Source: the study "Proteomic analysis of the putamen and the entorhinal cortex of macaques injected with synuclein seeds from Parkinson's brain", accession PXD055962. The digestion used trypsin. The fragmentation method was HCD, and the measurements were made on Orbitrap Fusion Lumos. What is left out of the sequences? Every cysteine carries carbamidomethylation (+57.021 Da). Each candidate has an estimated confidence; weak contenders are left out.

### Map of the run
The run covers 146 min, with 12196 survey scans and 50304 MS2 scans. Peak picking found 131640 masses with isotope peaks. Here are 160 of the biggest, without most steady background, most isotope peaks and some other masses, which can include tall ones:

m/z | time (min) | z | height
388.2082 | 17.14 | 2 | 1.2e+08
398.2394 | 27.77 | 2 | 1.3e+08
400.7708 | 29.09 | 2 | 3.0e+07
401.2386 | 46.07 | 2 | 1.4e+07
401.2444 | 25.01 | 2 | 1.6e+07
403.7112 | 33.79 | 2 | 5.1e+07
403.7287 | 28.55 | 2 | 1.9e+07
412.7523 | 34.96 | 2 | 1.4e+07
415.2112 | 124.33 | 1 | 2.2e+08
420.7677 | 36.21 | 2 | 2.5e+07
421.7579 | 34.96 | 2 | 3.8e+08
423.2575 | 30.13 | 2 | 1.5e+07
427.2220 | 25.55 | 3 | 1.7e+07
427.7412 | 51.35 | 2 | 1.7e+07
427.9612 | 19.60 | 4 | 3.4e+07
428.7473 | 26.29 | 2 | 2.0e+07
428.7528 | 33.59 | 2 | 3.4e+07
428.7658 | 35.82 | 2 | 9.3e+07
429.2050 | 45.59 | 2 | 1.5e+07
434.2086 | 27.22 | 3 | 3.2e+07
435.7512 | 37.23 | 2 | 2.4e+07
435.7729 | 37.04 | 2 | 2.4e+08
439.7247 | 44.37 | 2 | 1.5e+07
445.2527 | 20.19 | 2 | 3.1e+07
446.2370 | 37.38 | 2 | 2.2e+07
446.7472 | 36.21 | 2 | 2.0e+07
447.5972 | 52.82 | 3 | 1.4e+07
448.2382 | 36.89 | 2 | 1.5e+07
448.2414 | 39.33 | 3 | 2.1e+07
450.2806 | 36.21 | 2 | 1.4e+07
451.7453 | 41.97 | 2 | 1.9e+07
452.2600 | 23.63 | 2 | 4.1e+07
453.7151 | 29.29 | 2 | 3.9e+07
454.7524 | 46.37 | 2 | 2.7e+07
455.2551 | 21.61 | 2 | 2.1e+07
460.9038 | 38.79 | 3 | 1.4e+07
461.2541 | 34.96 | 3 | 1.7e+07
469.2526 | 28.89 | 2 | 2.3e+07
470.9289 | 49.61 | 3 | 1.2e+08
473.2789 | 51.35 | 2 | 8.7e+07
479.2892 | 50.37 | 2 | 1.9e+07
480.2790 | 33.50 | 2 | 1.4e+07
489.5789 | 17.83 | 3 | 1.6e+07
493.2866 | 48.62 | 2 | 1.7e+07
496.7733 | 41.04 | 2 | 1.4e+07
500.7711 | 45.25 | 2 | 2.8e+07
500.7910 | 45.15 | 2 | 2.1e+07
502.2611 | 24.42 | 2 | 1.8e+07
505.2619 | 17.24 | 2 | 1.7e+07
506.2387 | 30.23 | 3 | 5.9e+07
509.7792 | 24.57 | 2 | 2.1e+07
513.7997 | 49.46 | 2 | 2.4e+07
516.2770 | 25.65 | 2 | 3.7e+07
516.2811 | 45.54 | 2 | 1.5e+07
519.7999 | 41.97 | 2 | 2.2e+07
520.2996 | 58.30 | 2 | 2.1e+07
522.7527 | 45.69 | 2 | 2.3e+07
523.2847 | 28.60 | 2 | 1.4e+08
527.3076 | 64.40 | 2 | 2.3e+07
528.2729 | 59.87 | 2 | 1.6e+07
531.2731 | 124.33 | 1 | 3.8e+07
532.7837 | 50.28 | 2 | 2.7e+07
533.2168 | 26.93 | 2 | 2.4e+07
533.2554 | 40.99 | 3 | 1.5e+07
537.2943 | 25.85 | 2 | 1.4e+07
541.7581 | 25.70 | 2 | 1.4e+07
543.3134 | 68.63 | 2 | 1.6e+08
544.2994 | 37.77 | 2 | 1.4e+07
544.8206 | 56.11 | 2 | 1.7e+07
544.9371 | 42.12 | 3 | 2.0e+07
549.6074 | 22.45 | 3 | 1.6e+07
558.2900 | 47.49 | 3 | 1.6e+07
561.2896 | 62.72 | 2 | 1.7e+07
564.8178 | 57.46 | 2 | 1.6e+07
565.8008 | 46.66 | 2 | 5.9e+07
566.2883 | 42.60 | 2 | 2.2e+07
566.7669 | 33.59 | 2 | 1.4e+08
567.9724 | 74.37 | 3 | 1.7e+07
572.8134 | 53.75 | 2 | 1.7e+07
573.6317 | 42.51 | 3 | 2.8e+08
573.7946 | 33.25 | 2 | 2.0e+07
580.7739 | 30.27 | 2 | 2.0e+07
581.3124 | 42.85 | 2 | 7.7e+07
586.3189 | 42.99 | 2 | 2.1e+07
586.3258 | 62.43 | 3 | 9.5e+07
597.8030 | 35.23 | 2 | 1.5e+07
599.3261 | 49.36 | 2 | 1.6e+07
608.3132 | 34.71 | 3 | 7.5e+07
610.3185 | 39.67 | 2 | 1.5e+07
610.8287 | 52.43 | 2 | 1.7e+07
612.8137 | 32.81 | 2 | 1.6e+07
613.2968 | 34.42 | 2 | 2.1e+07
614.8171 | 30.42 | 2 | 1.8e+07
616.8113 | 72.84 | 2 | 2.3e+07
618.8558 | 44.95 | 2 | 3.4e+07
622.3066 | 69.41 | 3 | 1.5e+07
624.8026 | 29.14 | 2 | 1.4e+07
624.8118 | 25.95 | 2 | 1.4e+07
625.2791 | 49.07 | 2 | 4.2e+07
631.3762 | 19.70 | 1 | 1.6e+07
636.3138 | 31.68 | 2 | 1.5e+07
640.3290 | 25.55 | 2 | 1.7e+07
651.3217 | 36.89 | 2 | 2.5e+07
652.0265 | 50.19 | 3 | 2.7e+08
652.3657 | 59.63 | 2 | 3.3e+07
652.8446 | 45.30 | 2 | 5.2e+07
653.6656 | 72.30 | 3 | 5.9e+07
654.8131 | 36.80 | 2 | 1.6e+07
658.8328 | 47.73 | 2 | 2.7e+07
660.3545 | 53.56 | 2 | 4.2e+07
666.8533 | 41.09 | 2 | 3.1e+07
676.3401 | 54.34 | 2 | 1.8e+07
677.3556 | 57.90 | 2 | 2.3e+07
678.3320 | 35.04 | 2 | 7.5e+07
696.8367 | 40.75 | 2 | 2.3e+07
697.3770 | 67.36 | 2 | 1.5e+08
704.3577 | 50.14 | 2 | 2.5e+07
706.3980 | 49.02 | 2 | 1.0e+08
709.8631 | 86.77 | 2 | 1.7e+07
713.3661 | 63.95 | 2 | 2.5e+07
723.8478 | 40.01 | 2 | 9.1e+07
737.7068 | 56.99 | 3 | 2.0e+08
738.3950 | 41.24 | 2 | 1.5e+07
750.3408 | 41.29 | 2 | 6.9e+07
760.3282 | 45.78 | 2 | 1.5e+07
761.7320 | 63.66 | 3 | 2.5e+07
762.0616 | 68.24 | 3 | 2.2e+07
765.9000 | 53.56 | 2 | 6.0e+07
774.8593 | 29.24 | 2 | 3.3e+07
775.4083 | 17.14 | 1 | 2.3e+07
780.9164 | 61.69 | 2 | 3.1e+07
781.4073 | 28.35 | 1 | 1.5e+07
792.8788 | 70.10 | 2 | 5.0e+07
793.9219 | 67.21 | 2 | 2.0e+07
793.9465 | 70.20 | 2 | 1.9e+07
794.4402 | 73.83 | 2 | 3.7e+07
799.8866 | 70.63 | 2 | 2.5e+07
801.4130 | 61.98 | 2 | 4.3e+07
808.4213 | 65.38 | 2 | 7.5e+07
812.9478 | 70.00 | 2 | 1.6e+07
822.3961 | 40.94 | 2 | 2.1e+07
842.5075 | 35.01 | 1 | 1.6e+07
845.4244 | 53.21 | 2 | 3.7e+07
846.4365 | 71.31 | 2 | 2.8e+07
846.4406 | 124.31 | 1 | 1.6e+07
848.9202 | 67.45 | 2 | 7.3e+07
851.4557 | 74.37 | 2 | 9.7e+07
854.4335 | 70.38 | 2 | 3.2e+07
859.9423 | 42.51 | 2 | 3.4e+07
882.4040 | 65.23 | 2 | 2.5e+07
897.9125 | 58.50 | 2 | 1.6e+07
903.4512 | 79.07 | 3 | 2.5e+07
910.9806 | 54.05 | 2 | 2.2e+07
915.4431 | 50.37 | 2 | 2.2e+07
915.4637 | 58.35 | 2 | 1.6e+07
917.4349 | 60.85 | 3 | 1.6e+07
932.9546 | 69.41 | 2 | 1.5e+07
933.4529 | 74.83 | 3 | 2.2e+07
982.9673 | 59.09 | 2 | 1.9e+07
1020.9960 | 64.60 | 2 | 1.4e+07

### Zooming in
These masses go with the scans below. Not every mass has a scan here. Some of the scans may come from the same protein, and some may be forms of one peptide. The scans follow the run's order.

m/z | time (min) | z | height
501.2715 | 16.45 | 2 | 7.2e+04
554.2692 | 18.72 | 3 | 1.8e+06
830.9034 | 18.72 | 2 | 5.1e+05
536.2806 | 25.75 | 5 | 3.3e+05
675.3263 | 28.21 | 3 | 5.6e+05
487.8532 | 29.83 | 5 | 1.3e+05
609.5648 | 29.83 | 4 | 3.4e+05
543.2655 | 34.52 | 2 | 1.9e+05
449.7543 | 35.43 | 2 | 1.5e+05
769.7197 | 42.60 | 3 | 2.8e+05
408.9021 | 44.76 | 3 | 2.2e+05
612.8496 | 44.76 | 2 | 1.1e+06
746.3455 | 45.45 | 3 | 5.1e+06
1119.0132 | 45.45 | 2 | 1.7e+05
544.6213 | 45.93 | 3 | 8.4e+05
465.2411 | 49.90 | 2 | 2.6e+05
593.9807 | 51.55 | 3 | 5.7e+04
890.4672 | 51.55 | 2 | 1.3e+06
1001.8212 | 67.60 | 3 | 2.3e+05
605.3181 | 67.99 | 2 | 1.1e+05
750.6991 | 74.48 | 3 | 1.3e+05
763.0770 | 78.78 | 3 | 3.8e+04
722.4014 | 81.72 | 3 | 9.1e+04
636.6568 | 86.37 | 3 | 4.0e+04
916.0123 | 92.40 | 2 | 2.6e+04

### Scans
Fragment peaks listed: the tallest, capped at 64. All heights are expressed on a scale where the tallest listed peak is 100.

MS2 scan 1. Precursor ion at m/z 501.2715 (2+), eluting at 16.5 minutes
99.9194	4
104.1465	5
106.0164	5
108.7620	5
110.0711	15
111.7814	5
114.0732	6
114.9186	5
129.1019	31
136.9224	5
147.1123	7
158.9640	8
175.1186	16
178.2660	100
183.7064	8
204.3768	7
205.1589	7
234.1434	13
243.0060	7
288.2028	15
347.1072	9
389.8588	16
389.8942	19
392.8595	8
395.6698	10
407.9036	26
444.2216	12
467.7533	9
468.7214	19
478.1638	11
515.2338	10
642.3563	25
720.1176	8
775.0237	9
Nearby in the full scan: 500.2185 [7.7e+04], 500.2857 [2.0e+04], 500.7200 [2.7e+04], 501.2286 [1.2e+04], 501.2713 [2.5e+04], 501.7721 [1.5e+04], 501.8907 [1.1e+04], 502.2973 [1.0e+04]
Possible peptides: no confident match

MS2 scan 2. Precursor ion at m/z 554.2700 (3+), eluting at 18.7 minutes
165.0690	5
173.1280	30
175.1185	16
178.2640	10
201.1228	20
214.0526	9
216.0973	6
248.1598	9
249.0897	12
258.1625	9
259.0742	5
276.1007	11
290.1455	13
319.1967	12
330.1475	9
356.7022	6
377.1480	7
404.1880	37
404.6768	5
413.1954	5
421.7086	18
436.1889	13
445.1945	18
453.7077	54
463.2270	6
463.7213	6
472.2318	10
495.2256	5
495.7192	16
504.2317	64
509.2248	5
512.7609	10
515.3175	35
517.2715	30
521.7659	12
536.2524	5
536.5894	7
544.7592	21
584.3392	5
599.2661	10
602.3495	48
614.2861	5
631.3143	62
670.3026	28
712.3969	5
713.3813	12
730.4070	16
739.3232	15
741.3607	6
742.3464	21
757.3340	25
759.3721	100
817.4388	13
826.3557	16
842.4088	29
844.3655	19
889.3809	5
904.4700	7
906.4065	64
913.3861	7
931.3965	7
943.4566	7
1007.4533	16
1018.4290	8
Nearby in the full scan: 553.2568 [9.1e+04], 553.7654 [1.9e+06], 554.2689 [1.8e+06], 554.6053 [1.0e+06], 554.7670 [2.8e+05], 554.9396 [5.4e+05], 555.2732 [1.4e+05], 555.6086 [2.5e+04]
Possible peptides:
#1 KPEEDASSSQSPVATK (0.99)
Interpreted peaks: 602.3495 y6; 515.3175 y5; 670.3026 b6; 757.3340 b7; 201.1228 y4-NH3++; 844.3655 b8; 730.4070 y7; 826.3557 b8-H2O; 739.3232 b7-H2O; 817.4388 y8; 319.1967 y3; 713.3813 y7-NH3; 599.2661 b5; 248.1598 y2; 258.1625 y5++; 904.4700 y9; 931.3965 b9; 913.3861 b9-H2O; 356.7022 y7-H2O++; 584.3392 y6-H2O; 712.3969 y7-H2O
Another precursor seems to contribute: VTM[Oxidation]QNLNDR [z=2] - 175.1185 y1; 290.1455 y2; 404.1880 y3; 517.2715 y4; 631.3143 y5; 759.3721 y6; 906.4065 y7; 1007.4533 y8

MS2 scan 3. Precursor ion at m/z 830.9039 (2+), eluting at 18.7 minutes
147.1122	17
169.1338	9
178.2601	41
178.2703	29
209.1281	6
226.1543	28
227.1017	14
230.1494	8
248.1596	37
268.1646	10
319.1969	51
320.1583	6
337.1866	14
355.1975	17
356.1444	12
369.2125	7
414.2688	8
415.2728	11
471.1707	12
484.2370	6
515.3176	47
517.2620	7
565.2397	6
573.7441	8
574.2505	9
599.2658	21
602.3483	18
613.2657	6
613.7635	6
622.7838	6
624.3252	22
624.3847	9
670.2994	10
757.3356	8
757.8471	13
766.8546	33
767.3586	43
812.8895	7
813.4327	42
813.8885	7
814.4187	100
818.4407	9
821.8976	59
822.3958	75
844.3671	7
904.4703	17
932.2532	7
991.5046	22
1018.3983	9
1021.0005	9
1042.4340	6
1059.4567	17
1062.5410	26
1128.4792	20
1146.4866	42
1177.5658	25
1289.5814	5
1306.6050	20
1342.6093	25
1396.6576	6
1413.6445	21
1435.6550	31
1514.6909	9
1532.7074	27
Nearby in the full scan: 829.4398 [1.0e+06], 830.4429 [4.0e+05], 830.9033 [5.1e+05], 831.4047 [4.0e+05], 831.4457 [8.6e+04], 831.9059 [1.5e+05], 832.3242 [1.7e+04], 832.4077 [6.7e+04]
The same neutral mass as scan 2, at another charge and at about the same time. Recurring here: that scan's b6, b7, b8, y2, y3, y5, y6 and y9.
Possible peptides:
#1 KPEEDASSSQSPVATK (0.99)
Interpreted peaks: 822.3958 precursor-NH3++; 821.8976 precursor-H2O++; 319.1969 y3; 515.3176 y5; 767.3586 y15++ isotope; 1146.4866 b11; 248.1596 y2; 766.8546 y15++; 1435.6550 y14; 226.1543 b2; 1532.7074 y15; 1062.5410 y11; 1342.6093 b13; 1177.5658 y12; 991.5046 y10; 1413.6445 b14; 599.2658 b5; 1128.4792 b11-H2O; 1306.6050 y13; 602.3483 y6; 147.1122 y1; 904.4703 y9; 1059.4567 b10; 355.1975 b3; 337.1866 b3-H2O; 227.1017 int. PE; 757.8471 b15++; 356.1444 int. PEE; 471.1707 int. PEED; 670.2994 b6; 268.1646 int. PVA; 1514.6909 b15; 574.2505 b11++ isotope; 230.1494 y2-H2O; 757.3356 b7; 573.7441 b11++; 369.2125 int. PVAT; 844.3671 b8; 565.2397 b11-NH3++; 209.1281 b2-NH3; 613.7635 b12-NH3++; 1042.4340 b10-NH3; 613.2657 b12-H2O++; 484.2370 b4; 1289.5814 y13-NH3

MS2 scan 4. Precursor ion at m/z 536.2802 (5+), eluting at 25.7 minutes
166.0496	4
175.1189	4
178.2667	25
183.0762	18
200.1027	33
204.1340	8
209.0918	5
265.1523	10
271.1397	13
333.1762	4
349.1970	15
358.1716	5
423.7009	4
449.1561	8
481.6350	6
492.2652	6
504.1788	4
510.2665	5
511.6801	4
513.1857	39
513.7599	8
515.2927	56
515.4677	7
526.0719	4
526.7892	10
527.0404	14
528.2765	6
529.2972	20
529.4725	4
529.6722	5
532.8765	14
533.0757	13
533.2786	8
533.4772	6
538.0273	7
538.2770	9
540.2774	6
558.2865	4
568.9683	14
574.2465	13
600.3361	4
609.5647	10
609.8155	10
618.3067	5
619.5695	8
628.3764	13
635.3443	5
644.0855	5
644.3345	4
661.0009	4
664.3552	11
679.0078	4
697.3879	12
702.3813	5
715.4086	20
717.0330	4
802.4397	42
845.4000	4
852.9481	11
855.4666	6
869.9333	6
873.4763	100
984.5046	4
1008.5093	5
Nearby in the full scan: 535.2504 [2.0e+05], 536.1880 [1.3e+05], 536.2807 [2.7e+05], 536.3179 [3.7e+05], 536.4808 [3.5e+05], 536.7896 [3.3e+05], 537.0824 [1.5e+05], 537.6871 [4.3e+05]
Possible peptides:
#1 NKDTDISAKPEGVREPDKPAPVEGK (0.99)
Interpreted peaks: 529.2972 y5; 349.1970 y7++; 532.8765 precursor-NH3^5; 568.9683 y16+++; 533.0757 precursor-NH3^5 isotope; 574.2465 b5; 697.3879 y7; 664.3552 y19+++; 852.9481 y16++; 265.1523 y5++; 533.2786 precursor-NH3^5 2nd isotope; 204.1340 y2; 533.4772 precursor-NH3^5 3rd isotope; 358.1716 b3; 702.3813 y13-H2O++; 618.3067 b17+++; 635.3443 y18+++; 661.0009 b18+++; 717.0330 b20+++; 600.3361 y6; 333.1762 y3; 845.4000 b8

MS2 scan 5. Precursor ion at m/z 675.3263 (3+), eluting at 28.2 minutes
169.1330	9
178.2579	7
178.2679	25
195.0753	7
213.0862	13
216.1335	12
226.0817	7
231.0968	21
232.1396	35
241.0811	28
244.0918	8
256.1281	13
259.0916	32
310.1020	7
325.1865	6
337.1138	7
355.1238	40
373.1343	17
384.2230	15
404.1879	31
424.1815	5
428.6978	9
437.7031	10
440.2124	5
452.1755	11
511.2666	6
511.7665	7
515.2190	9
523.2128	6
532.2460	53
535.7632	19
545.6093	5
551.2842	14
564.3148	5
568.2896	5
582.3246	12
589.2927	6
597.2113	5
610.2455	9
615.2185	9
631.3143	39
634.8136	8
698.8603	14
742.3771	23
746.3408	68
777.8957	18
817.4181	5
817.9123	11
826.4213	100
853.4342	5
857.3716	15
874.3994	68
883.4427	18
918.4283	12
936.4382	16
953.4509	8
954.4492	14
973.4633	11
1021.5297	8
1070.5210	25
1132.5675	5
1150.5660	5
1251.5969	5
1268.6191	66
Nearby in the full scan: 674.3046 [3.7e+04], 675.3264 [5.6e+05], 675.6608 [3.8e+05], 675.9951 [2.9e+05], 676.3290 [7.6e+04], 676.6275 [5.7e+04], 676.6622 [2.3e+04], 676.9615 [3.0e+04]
Possible peptides:
#1 EENPASKPTPVQDVQGDGR (0.99)
Interpreted peaks: 826.4213 y16++; 746.3408 y7; 874.3994 y8; 1268.6191 y12; 532.2460 y5; 355.1238 b3-H2O; 631.3143 y6; 232.1396 y2; 259.0916 b2; 404.1879 y4; 241.0811 b2-H2O; 1070.5210 y10; 742.3771 y14++; 231.0968 a2; 535.7632 y10++; 883.4427 y17++; 777.8957 y15++; 373.1343 b3; 936.4382 b9-H2O; 384.2230 int. PASK; 857.3716 y8-NH3; 954.4492 b9; 551.2842 y16+++; 698.8603 y13++; 256.1281 int. PAS; 216.1335 int. SK; 582.3246 int. PASKPT; 452.1755 b4-H2O; 817.9123 y16-NH3++; 973.4633 y9; 437.7031 y8++; 428.6978 y8-H2O++; 515.2190 y5-NH3; 610.2455 b6-H2O; 244.0918 int. EN; 634.8136 y12++; 226.0817 int. EN-H2O; 325.1865 int. PVQ; 523.2128 b5-H2O; 817.4181 y16-H2O++; 440.2124 int. PVQD; 1132.5675 b11-H2O; 1150.5660 b11; 1251.5969 y12-NH3

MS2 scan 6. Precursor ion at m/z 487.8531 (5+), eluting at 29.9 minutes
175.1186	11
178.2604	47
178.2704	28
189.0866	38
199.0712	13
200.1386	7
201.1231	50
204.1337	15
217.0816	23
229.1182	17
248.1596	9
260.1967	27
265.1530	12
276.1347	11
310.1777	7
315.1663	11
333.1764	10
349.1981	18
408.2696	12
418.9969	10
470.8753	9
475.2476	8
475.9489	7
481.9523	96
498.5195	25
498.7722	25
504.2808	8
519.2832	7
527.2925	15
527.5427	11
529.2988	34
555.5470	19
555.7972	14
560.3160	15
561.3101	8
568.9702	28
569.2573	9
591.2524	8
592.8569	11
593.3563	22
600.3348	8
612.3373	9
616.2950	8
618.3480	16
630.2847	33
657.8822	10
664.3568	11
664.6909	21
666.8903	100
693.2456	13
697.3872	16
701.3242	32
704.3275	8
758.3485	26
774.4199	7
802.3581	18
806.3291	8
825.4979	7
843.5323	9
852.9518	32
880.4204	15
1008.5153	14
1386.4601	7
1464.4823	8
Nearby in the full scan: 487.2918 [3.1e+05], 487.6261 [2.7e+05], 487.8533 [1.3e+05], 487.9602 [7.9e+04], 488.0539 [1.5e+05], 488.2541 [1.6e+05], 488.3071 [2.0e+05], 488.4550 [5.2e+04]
Against scan 4, the neutral mass is about 242.14 Da lighter. Recurring here: that scan's y5, y5++, y6, y7, y7++, y16++, y16+++ and y19+++.
Possible peptides:
#1 DTDISAKPEGVREPDKPAPVEGK (0.90)
Interpreted peaks: 189.0866 a2; 529.2988 y5; 852.9518 y16++; 568.9702 y16+++; 217.0816 b2; 664.6909 y19+++ isotope; 349.1981 y7++; 697.3872 y7; 204.1337 y2; 199.0712 b2-H2O; 265.1530 y5++; 664.3568 y19+++; 315.1663 y3-H2O; 333.1764 y3; 600.3348 y6; 519.2832 y10++

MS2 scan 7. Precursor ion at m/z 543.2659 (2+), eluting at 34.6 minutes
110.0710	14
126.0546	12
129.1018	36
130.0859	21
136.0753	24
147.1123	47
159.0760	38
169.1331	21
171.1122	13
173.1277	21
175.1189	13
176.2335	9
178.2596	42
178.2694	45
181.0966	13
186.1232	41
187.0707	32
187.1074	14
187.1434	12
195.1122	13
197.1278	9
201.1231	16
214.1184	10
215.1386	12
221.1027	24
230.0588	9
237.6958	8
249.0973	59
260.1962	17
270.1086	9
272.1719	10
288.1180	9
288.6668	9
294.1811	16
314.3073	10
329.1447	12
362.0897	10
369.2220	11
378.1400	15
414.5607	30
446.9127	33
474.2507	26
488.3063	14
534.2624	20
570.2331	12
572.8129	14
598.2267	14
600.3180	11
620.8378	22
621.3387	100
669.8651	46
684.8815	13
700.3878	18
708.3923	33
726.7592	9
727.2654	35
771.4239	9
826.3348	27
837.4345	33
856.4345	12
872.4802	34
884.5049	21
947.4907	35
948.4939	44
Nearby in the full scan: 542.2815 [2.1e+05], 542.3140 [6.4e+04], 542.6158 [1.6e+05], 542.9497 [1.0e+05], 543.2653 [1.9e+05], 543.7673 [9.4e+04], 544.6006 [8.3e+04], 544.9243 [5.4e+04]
Possible peptides:
#1 [Gln->pyro-Glu]-QHEGYEVLK (0.99)
Interpreted peaks: 249.0973 b2; 147.1123 y1; 129.1018 y1-H2O; 727.2654 b6; 708.3923 y6; 837.4345 y7; 826.3348 b7; 221.1027 a2; 136.0753 immonium Y; 130.0859 y1-NH3; 534.2624 precursor-H2O++; 260.1962 y2; 378.1400 b3; 598.2267 b5; 110.0710 immonium H; 488.3063 y4; 570.2331 a5

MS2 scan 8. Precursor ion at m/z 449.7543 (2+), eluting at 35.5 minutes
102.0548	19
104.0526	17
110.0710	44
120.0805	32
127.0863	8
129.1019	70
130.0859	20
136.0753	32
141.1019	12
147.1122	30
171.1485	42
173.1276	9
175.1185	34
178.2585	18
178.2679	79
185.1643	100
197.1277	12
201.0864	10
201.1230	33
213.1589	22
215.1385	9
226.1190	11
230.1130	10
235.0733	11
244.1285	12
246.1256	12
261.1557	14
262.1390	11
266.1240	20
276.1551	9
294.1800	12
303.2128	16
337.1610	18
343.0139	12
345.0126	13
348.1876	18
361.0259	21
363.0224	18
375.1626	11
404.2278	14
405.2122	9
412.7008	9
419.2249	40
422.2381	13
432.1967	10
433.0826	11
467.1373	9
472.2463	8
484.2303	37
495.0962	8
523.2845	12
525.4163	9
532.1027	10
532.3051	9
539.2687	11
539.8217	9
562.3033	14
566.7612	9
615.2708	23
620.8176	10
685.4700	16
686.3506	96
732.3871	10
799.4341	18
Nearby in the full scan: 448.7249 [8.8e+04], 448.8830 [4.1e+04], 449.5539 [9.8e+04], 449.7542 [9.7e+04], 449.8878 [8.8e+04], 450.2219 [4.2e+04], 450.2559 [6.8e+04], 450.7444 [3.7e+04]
Possible peptides:
#1 VIYTQFK (0.99)
Interpreted peaks: 185.1643 a2; 686.3506 y5; 129.1019 y1-H2O; 136.0753 immonium Y; 120.0805 immonium F; 147.1122 y1; 213.1589 b2; 130.0859 y1-NH3; 799.4341 y6; 404.2278 y3-H2O; 422.2381 y3; 294.1800 y2; 523.2845 y4; 405.2122 y3-NH3
Another precursor seems to contribute: HQAFMAELASNK [z=3] - 261.1557 y2; 266.1240 b2; 337.1610 b3; 348.1876 y3; 419.2249 y4; 484.2303 b4; 532.3051 y5; 615.2708 b5; 732.3871 y7

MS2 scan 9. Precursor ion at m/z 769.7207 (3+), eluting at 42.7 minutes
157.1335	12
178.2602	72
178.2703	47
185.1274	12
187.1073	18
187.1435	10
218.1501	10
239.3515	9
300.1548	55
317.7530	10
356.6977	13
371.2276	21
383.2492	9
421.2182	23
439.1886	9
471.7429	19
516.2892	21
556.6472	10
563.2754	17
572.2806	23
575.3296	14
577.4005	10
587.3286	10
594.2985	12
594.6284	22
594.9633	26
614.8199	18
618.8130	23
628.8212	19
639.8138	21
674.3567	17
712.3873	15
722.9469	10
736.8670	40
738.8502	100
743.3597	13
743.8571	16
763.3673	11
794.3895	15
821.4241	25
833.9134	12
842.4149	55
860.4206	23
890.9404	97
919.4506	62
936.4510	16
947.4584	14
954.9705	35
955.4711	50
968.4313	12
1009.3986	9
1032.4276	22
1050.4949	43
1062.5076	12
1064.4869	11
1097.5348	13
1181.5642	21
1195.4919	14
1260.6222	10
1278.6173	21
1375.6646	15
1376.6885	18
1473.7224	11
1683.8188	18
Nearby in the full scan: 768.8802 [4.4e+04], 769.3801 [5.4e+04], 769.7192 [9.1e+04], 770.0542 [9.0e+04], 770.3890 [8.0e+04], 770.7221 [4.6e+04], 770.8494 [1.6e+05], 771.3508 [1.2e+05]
Possible peptides:
#1 LADVAGPPGGPPPPHSPYSGPPSR (0.99)
Interpreted peaks: 890.9404 y18++; 919.4506 y19++; 300.1548 b3; 842.4149 y17++; 955.4711 y20++ isotope; 736.8670 y14++; 954.9705 y20++; 860.4206 y8; 1278.6173 y12; 639.8138 y12++; 1181.5642 y11; 1683.8188 y17; 1375.6646 y13; 947.4584 y9; 1097.5348 y23++; 185.1274 b2; 157.1335 a2; 763.3673 y7; 1260.6222 y12-H2O
Another precursor seems to contribute: RLTGFHETSNINDFSAGVANR [z=3] - 516.2892 y5; 575.3296 b5; 587.3286 y6; 674.3567 y7; 712.3873 b6; 821.4241 y8; 936.4510 y9; 1050.4949 y10

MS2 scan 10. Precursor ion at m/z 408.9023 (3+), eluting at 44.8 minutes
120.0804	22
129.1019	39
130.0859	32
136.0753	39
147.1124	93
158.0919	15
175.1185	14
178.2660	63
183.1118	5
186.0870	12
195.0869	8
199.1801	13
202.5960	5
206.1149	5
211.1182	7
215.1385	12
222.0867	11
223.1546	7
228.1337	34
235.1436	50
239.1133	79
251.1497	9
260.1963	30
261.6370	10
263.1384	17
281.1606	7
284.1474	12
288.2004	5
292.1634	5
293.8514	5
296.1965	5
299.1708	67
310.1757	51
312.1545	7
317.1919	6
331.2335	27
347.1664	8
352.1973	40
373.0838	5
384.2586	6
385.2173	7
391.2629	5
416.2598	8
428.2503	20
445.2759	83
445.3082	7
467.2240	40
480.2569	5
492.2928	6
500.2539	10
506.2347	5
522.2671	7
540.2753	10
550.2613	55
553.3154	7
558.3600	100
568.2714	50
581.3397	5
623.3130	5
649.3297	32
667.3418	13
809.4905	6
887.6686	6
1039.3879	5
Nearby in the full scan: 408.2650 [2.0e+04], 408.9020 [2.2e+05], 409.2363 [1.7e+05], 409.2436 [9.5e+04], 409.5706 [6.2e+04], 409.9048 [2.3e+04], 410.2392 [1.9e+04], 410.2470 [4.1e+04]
Possible peptides:
#1 THIDTVINALK (0.99)
Interpreted peaks: 558.3600 y5; 147.1124 y1; 445.2759 y4; 239.1133 b2; 299.1708 int. INA; 550.2613 b5-H2O; 568.2714 b5; 352.1973 b3; 467.2240 b4; 129.1019 y1-H2O; 228.1337 int. IN; 130.0859 y1-NH3; 649.3297 b6-H2O; 260.1963 y2; 331.2335 y3; 428.2503 y4-NH3; 158.0919 int. NA-CO; 667.3418 b6; 186.0870 int. NA; 540.2753 a5; 251.1497 int. HI; 553.3154 y10-H2O++; 223.1546 int. HI-CO; 211.1182 a2

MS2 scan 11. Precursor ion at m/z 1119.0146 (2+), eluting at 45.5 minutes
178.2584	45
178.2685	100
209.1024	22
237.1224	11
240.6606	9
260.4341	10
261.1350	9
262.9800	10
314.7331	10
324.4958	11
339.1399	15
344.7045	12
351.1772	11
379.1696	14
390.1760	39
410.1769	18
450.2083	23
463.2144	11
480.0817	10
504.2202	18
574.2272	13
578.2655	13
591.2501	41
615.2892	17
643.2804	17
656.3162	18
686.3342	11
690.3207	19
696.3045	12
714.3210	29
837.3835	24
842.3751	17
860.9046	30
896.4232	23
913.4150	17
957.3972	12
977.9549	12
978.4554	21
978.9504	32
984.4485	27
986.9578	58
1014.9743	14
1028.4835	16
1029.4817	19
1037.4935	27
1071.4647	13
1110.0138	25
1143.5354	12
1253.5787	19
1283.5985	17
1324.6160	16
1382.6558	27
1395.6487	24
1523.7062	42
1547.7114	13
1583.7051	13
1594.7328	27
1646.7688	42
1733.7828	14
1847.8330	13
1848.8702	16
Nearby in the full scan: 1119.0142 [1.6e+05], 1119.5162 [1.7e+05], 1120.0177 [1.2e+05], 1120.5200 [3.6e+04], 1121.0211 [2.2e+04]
Possible peptides:
#1 YTPSGHAGAAASESLFVSNHAY (0.99)
Interpreted peaks: 986.9578 y20++; 1523.7062 y15; 1646.7688 b17; 591.2501 y5; 390.1760 y3; 978.9504 y20-NH3++ isotope; 714.3210 b7; 1594.7328 y16; 1037.4935 y9; 984.4485 b11; 1110.0138 precursor-H2O++; 837.3835 y7; 1395.6487 y13; 450.2083 int. PSGHA; 209.1024 int. HA; 978.4554 y20-NH3++; 1253.5787 y11; 690.3207 y6; 504.2202 y4; 410.1769 int. SNHA; 643.2804 b6; 913.4150 b10; 842.3751 b9; 615.2892 a6; 1324.6160 y12; 1028.4835 b21++; 339.1399 int. SNH; 1733.7828 b18; 379.1696 int. PSGH; 1071.4647 b12; 1547.7114 b16; 1847.8330 b19; 574.2272 y5-NH3; 696.3045 b7-H2O; 977.9549 y20-H2O++; 237.1224 a2

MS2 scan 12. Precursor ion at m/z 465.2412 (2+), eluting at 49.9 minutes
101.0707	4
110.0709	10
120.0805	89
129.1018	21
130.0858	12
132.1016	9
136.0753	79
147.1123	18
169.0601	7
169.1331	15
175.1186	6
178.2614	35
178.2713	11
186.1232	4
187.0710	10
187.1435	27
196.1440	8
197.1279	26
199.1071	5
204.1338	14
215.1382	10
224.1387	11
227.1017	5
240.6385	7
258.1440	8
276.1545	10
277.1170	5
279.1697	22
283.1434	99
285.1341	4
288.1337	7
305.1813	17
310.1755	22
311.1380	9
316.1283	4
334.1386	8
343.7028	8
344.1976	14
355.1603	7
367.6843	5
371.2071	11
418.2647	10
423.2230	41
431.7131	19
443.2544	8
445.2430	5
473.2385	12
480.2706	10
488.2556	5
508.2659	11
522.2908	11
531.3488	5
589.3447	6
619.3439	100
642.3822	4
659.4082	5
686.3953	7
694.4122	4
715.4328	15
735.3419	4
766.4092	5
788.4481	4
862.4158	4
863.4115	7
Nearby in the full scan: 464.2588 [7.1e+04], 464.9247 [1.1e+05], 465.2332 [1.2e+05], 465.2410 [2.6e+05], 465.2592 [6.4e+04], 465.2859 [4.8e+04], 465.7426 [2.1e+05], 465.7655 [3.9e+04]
Possible peptides:
#1 YFPVFEK (0.99)
Interpreted peaks: 619.3439 y5; 283.1434 a2; 120.0805 immonium F; 136.0753 immonium Y; 423.2230 y3; 197.1279 int. PV; 310.1755 y5++; 129.1018 y1-H2O; 147.1123 y1; 169.1331 int. PV-CO; 344.1976 int. FPV; 473.2385 int. PVFE; 130.0858 y1-NH3; 522.2908 y4; 276.1545 y2; 311.1380 b2; 258.1440 y2-H2O; 766.4092 y6; 277.1170 int. FE

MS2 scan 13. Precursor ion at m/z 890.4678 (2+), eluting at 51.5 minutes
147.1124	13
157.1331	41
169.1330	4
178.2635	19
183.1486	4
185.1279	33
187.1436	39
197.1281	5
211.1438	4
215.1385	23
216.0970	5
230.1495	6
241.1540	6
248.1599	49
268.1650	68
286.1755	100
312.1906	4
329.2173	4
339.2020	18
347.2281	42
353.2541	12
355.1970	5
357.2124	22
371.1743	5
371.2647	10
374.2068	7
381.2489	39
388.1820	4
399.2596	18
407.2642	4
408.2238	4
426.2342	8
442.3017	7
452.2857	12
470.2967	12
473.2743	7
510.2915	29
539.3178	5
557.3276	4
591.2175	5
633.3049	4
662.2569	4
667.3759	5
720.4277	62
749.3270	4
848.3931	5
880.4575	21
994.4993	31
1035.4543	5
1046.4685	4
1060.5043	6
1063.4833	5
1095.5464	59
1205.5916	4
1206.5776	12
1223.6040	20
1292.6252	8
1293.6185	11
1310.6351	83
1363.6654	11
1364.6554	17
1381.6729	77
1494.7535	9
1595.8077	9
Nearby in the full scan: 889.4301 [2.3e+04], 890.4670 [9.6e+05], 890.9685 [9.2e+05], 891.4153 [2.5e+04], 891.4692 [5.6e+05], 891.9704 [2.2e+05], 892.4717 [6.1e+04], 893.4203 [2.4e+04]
Possible peptides:
#1 AITIASQTNCPLYVTK (0.99)
Interpreted peaks: 286.1755 b3; 1310.6351 y11; 1381.6729 y12; 268.1650 b3-H2O; 720.4277 y6; 1095.5464 y9; 248.1599 y2; 347.2281 y3; 157.1331 a2; 381.2489 b4-H2O; 187.1436 int. IT-CO; 185.1279 b2; 994.4993 y8; 510.2915 y4; 215.1385 int. IT; 880.4575 y7; 1223.6040 y10; 399.2596 b4; 1364.6554 y12-NH3; 147.1124 y1; 1206.5776 y10-NH3; 452.2857 b5-H2O; 470.2967 b5; 1293.6185 y11-NH3; 1363.6654 y12-H2O; 371.2647 a4; 1494.7535 y13; 1595.8077 y14; 1292.6252 y11-H2O; 374.2068 int. PLY; 473.2743 int. PLYV; 442.3017 a5; 230.1495 y2-H2O; 1060.5043 b10; 667.3759 b7-H2O; 216.0970 int. SQ; 539.3178 b6-H2O; 197.1281 int. IT-H2O; 371.1743 int. CPL; 557.3276 b6; 211.1438 int. PL; 183.1486 int. PL-CO; 1205.5916 y10-H2O; 388.1820 int. ASQT; 329.2173 y3-H2O

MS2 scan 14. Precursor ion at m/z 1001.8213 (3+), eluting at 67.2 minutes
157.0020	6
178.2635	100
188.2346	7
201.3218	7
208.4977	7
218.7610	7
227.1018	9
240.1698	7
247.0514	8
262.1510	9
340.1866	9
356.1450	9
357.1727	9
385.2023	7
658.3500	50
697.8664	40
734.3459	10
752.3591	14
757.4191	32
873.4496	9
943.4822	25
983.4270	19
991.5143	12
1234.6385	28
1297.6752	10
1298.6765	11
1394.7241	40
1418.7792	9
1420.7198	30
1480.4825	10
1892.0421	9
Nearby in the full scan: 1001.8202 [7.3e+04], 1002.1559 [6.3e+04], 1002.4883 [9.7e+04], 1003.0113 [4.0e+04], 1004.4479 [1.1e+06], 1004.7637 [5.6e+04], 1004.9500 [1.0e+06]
Possible peptides:
#1 EN[Deamidated]GHVTISGSPEELGTPGPSLADVPGLESR (0.90)
Interpreted peaks: 658.3500 y6; 697.8664 y14++; 1394.7241 y14; 757.4191 y7; 943.4822 y9; 752.3591 b7; 1298.6765 y13 isotope; 1297.6752 y13; 734.3459 b7-H2O; 227.1018 int. PE; 356.1450 int. PEE; 262.1510 y2

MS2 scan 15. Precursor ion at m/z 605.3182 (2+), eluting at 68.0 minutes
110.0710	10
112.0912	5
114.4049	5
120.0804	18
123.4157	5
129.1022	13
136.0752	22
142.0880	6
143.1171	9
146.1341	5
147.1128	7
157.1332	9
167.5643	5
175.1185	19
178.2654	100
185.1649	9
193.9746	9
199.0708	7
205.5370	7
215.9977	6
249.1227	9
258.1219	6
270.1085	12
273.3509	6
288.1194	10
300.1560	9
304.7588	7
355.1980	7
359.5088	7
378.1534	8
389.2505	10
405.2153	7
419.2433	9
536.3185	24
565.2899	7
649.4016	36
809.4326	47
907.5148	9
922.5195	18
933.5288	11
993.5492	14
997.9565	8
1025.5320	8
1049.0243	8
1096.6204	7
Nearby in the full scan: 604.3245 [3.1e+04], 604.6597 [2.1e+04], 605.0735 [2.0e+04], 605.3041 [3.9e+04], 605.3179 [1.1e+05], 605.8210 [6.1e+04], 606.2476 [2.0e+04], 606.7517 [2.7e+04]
Possible peptides:
#1 ESALCLFTLR (0.99)
Interpreted peaks: 809.4326 y6; 649.4016 y5; 536.3185 y4; 175.1185 y1; 120.0804 immonium F; 922.5195 y7; 993.5492 y8; 270.1085 b3-H2O; 389.2505 y3; 288.1194 b3; 199.0708 b2-H2O; 405.2153 y6++

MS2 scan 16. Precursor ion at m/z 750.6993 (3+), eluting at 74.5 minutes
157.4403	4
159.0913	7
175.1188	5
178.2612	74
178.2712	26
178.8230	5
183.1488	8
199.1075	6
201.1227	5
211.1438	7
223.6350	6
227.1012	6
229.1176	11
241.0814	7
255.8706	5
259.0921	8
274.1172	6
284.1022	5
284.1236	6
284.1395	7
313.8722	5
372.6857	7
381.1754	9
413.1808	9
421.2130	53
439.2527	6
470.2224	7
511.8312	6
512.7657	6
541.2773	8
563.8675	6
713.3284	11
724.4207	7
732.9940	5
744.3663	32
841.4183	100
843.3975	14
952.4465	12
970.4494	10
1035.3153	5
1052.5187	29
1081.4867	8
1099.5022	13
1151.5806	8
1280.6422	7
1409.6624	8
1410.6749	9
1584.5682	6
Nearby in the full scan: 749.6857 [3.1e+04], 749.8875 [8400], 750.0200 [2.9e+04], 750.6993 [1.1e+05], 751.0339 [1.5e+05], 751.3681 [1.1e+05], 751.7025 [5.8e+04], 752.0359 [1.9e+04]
Possible peptides:
#1 DWKPWEPLVEEPPADQWK (0.90)
Interpreted peaks: 841.4183 y7; 421.2130 y7++; 744.3663 y6; 1052.5187 b8; 1099.5022 y9; 952.4465 y8-H2O; 713.3284 b5; 229.1176 int. VE; 970.4494 y8; 413.1808 b3-NH3; 381.1754 int. PPAD; 1410.6749 b11 isotope; 1151.5806 b9; 1081.4867 y9-H2O; 1409.6624 b11; 183.1488 int. PL-CO; 259.0921 int. EE; 541.2773 int. KPWE; 211.1438 int. PL; 372.6857 y6++; 1280.6422 b10; 470.2224 b7++; 284.1395 int. PW; 241.0814 int. EE-H2O; 159.0913 immonium W; 274.1172 a2; 439.2527 int. EPLV; 227.1012 int. EP; 284.1236 int. PAD; 199.1075 int. EP-CO; 201.1227 int. VE-CO; 284.1022 b2-H2O

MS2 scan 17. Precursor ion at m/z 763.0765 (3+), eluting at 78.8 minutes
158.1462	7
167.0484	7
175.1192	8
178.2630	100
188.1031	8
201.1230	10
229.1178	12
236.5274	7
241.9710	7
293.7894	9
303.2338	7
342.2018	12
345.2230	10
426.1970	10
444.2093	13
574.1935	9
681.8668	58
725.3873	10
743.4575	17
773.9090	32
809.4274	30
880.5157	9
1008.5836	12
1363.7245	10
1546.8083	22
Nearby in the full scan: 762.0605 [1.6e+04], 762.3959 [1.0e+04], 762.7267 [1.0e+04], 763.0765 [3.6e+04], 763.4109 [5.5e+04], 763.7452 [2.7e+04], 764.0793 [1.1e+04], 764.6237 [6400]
Possible peptides:
#1 NTLDLIAPSPADAQHWVLGLR (0.99)
Interpreted peaks: 681.8668 y12++; 773.9090 y14++; 809.4274 y15++; 1546.8083 y14; 743.4575 y6; 444.2093 b4; 1008.5836 y8; 229.1178 int. LD; 342.2018 int. LDL; 725.3873 y13++; 345.2230 y3; 201.1230 int. LD-CO; 426.1970 b4-H2O; 880.5157 y7; 175.1192 y1; 188.1031 a2

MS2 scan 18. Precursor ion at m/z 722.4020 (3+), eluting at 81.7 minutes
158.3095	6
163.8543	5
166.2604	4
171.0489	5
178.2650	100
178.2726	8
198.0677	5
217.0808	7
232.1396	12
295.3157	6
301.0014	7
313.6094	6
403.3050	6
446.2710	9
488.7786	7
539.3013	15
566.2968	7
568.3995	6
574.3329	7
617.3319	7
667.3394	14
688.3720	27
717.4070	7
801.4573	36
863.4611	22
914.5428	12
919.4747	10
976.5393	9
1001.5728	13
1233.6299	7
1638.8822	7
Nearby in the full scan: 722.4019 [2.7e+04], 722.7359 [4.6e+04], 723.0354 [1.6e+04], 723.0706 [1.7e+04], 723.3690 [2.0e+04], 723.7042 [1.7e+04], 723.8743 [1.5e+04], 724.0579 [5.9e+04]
Possible peptides:
#1 DSIHLTPVLTSSILNQLTGR (0.99)
Interpreted peaks: 801.4573 y7; 688.3720 y6; 863.4611 b8; 539.3013 b10++; 667.3394 b6; 1001.5728 y9; 232.1396 y2; 914.5428 y8; 446.2710 y4; 976.5393 b9; 1233.6299 b12-H2O; 574.3329 y5; 488.7786 b9++; 617.3319 b12-H2O++; 566.2968 b5

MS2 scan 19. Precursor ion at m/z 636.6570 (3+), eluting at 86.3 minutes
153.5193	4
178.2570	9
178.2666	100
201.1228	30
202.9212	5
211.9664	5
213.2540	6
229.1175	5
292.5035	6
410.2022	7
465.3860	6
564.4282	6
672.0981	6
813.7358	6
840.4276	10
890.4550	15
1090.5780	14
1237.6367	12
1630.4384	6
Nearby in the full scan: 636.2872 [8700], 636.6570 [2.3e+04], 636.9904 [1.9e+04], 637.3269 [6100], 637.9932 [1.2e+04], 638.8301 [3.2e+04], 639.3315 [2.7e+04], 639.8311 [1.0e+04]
Possible peptides:
#1 DLVDDIFTVTEDEIKR (0.90)
Interpreted peaks: 201.1228 a2; 890.4550 y7; 1090.5780 y9; 1237.6367 y10; 840.4276 y14++; 229.1175 b2

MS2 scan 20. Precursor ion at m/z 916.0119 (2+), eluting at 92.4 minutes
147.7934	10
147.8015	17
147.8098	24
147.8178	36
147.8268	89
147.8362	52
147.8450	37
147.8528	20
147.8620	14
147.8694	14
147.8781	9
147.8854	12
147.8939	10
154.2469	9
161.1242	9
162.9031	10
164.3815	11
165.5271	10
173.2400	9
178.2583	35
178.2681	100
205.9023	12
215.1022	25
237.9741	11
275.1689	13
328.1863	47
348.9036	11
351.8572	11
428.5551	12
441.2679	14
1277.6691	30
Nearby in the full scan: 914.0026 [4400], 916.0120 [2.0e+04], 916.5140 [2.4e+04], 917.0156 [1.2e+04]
Possible peptides:
#1 DVLILGGGDGGILYEIVK (0.60)
#2 something unlisted (0.40)
Interpreted peaks: 328.1863 b3; 1277.6691 y13; 215.1022 b2; 441.2679 b4

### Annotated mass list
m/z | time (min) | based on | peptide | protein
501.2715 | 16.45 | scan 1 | not assigned | -
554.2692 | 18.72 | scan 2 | KPEEDASSSQSPVATK | RTN1
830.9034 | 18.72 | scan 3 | KPEEDASSSQSPVATK | RTN1
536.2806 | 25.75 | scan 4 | NKDTDISAKPEGVREPDKPAPVEGK | RTN1
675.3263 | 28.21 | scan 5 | EENPASKPTPVQDVQGDGR | PAFAH1B3
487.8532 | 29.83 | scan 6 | DTDISAKPEGVREPDKPAPVEGK | RTN1
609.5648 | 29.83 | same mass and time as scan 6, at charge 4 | DTDISAKPEGVREPDKPAPVEGK | RTN1
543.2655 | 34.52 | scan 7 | [Gln->pyro-Glu]-QHEGYEVLK | C1QL3
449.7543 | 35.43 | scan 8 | VIYTQFK | CBS
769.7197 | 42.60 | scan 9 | LADVAGPPGGPPPPHSPYSGPPSR | SRCIN1
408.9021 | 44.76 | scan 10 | THIDTVINALK | AP2A1
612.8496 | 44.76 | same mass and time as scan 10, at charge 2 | THIDTVINALK | AP2A1
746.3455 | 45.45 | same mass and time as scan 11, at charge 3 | YTPSGHAGAAASESLFVSNHAY | Fructose-bisphosphate aldolase (A0A2I3LTA4)
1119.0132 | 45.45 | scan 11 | YTPSGHAGAAASESLFVSNHAY | Fructose-bisphosphate aldolase (A0A2I3LTA4)
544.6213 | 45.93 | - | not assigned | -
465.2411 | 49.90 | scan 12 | YFPVFEK | GSTA4
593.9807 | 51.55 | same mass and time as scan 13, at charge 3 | AITIASQTNCPLYVTK | DPYSL3
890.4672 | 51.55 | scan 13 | AITIASQTNCPLYVTK | DPYSL3
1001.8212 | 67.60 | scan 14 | EN[Deamidated]GHVTISGSPEELGTPGPSLADVPGLESR | RTN1
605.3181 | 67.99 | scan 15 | ESALCLFTLR | PLXNA1
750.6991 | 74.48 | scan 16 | DWKPWEPLVEEPPADQWK | NDUFA5
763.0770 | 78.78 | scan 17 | NTLDLIAPSPADAQHWVLGLR | PLCD1
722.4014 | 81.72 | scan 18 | DSIHLTPVLTSSILNQLTGR | SRR
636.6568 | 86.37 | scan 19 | DLVDDIFTVTEDEIKR | SRR
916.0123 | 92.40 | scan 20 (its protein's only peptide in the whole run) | DVLILGGGDGGILYEIVK (uncertain) | SMS, if the peptide is right (rests on one peptide)

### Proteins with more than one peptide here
- Scans 2, 3, 4, 6 and 14: 4 peptides of Reticulon (RTN1, A0A096NVF6, Papio anubis). These scans cover residues 130-159, 224-248 and 553-568 of its 776 residues.
- Scans 18 and 19: 2 peptides of Serine racemase (SRR, A0A096P2C1, Papio anubis). These scans cover residues 21-40 and 254-269 of its 339 residues.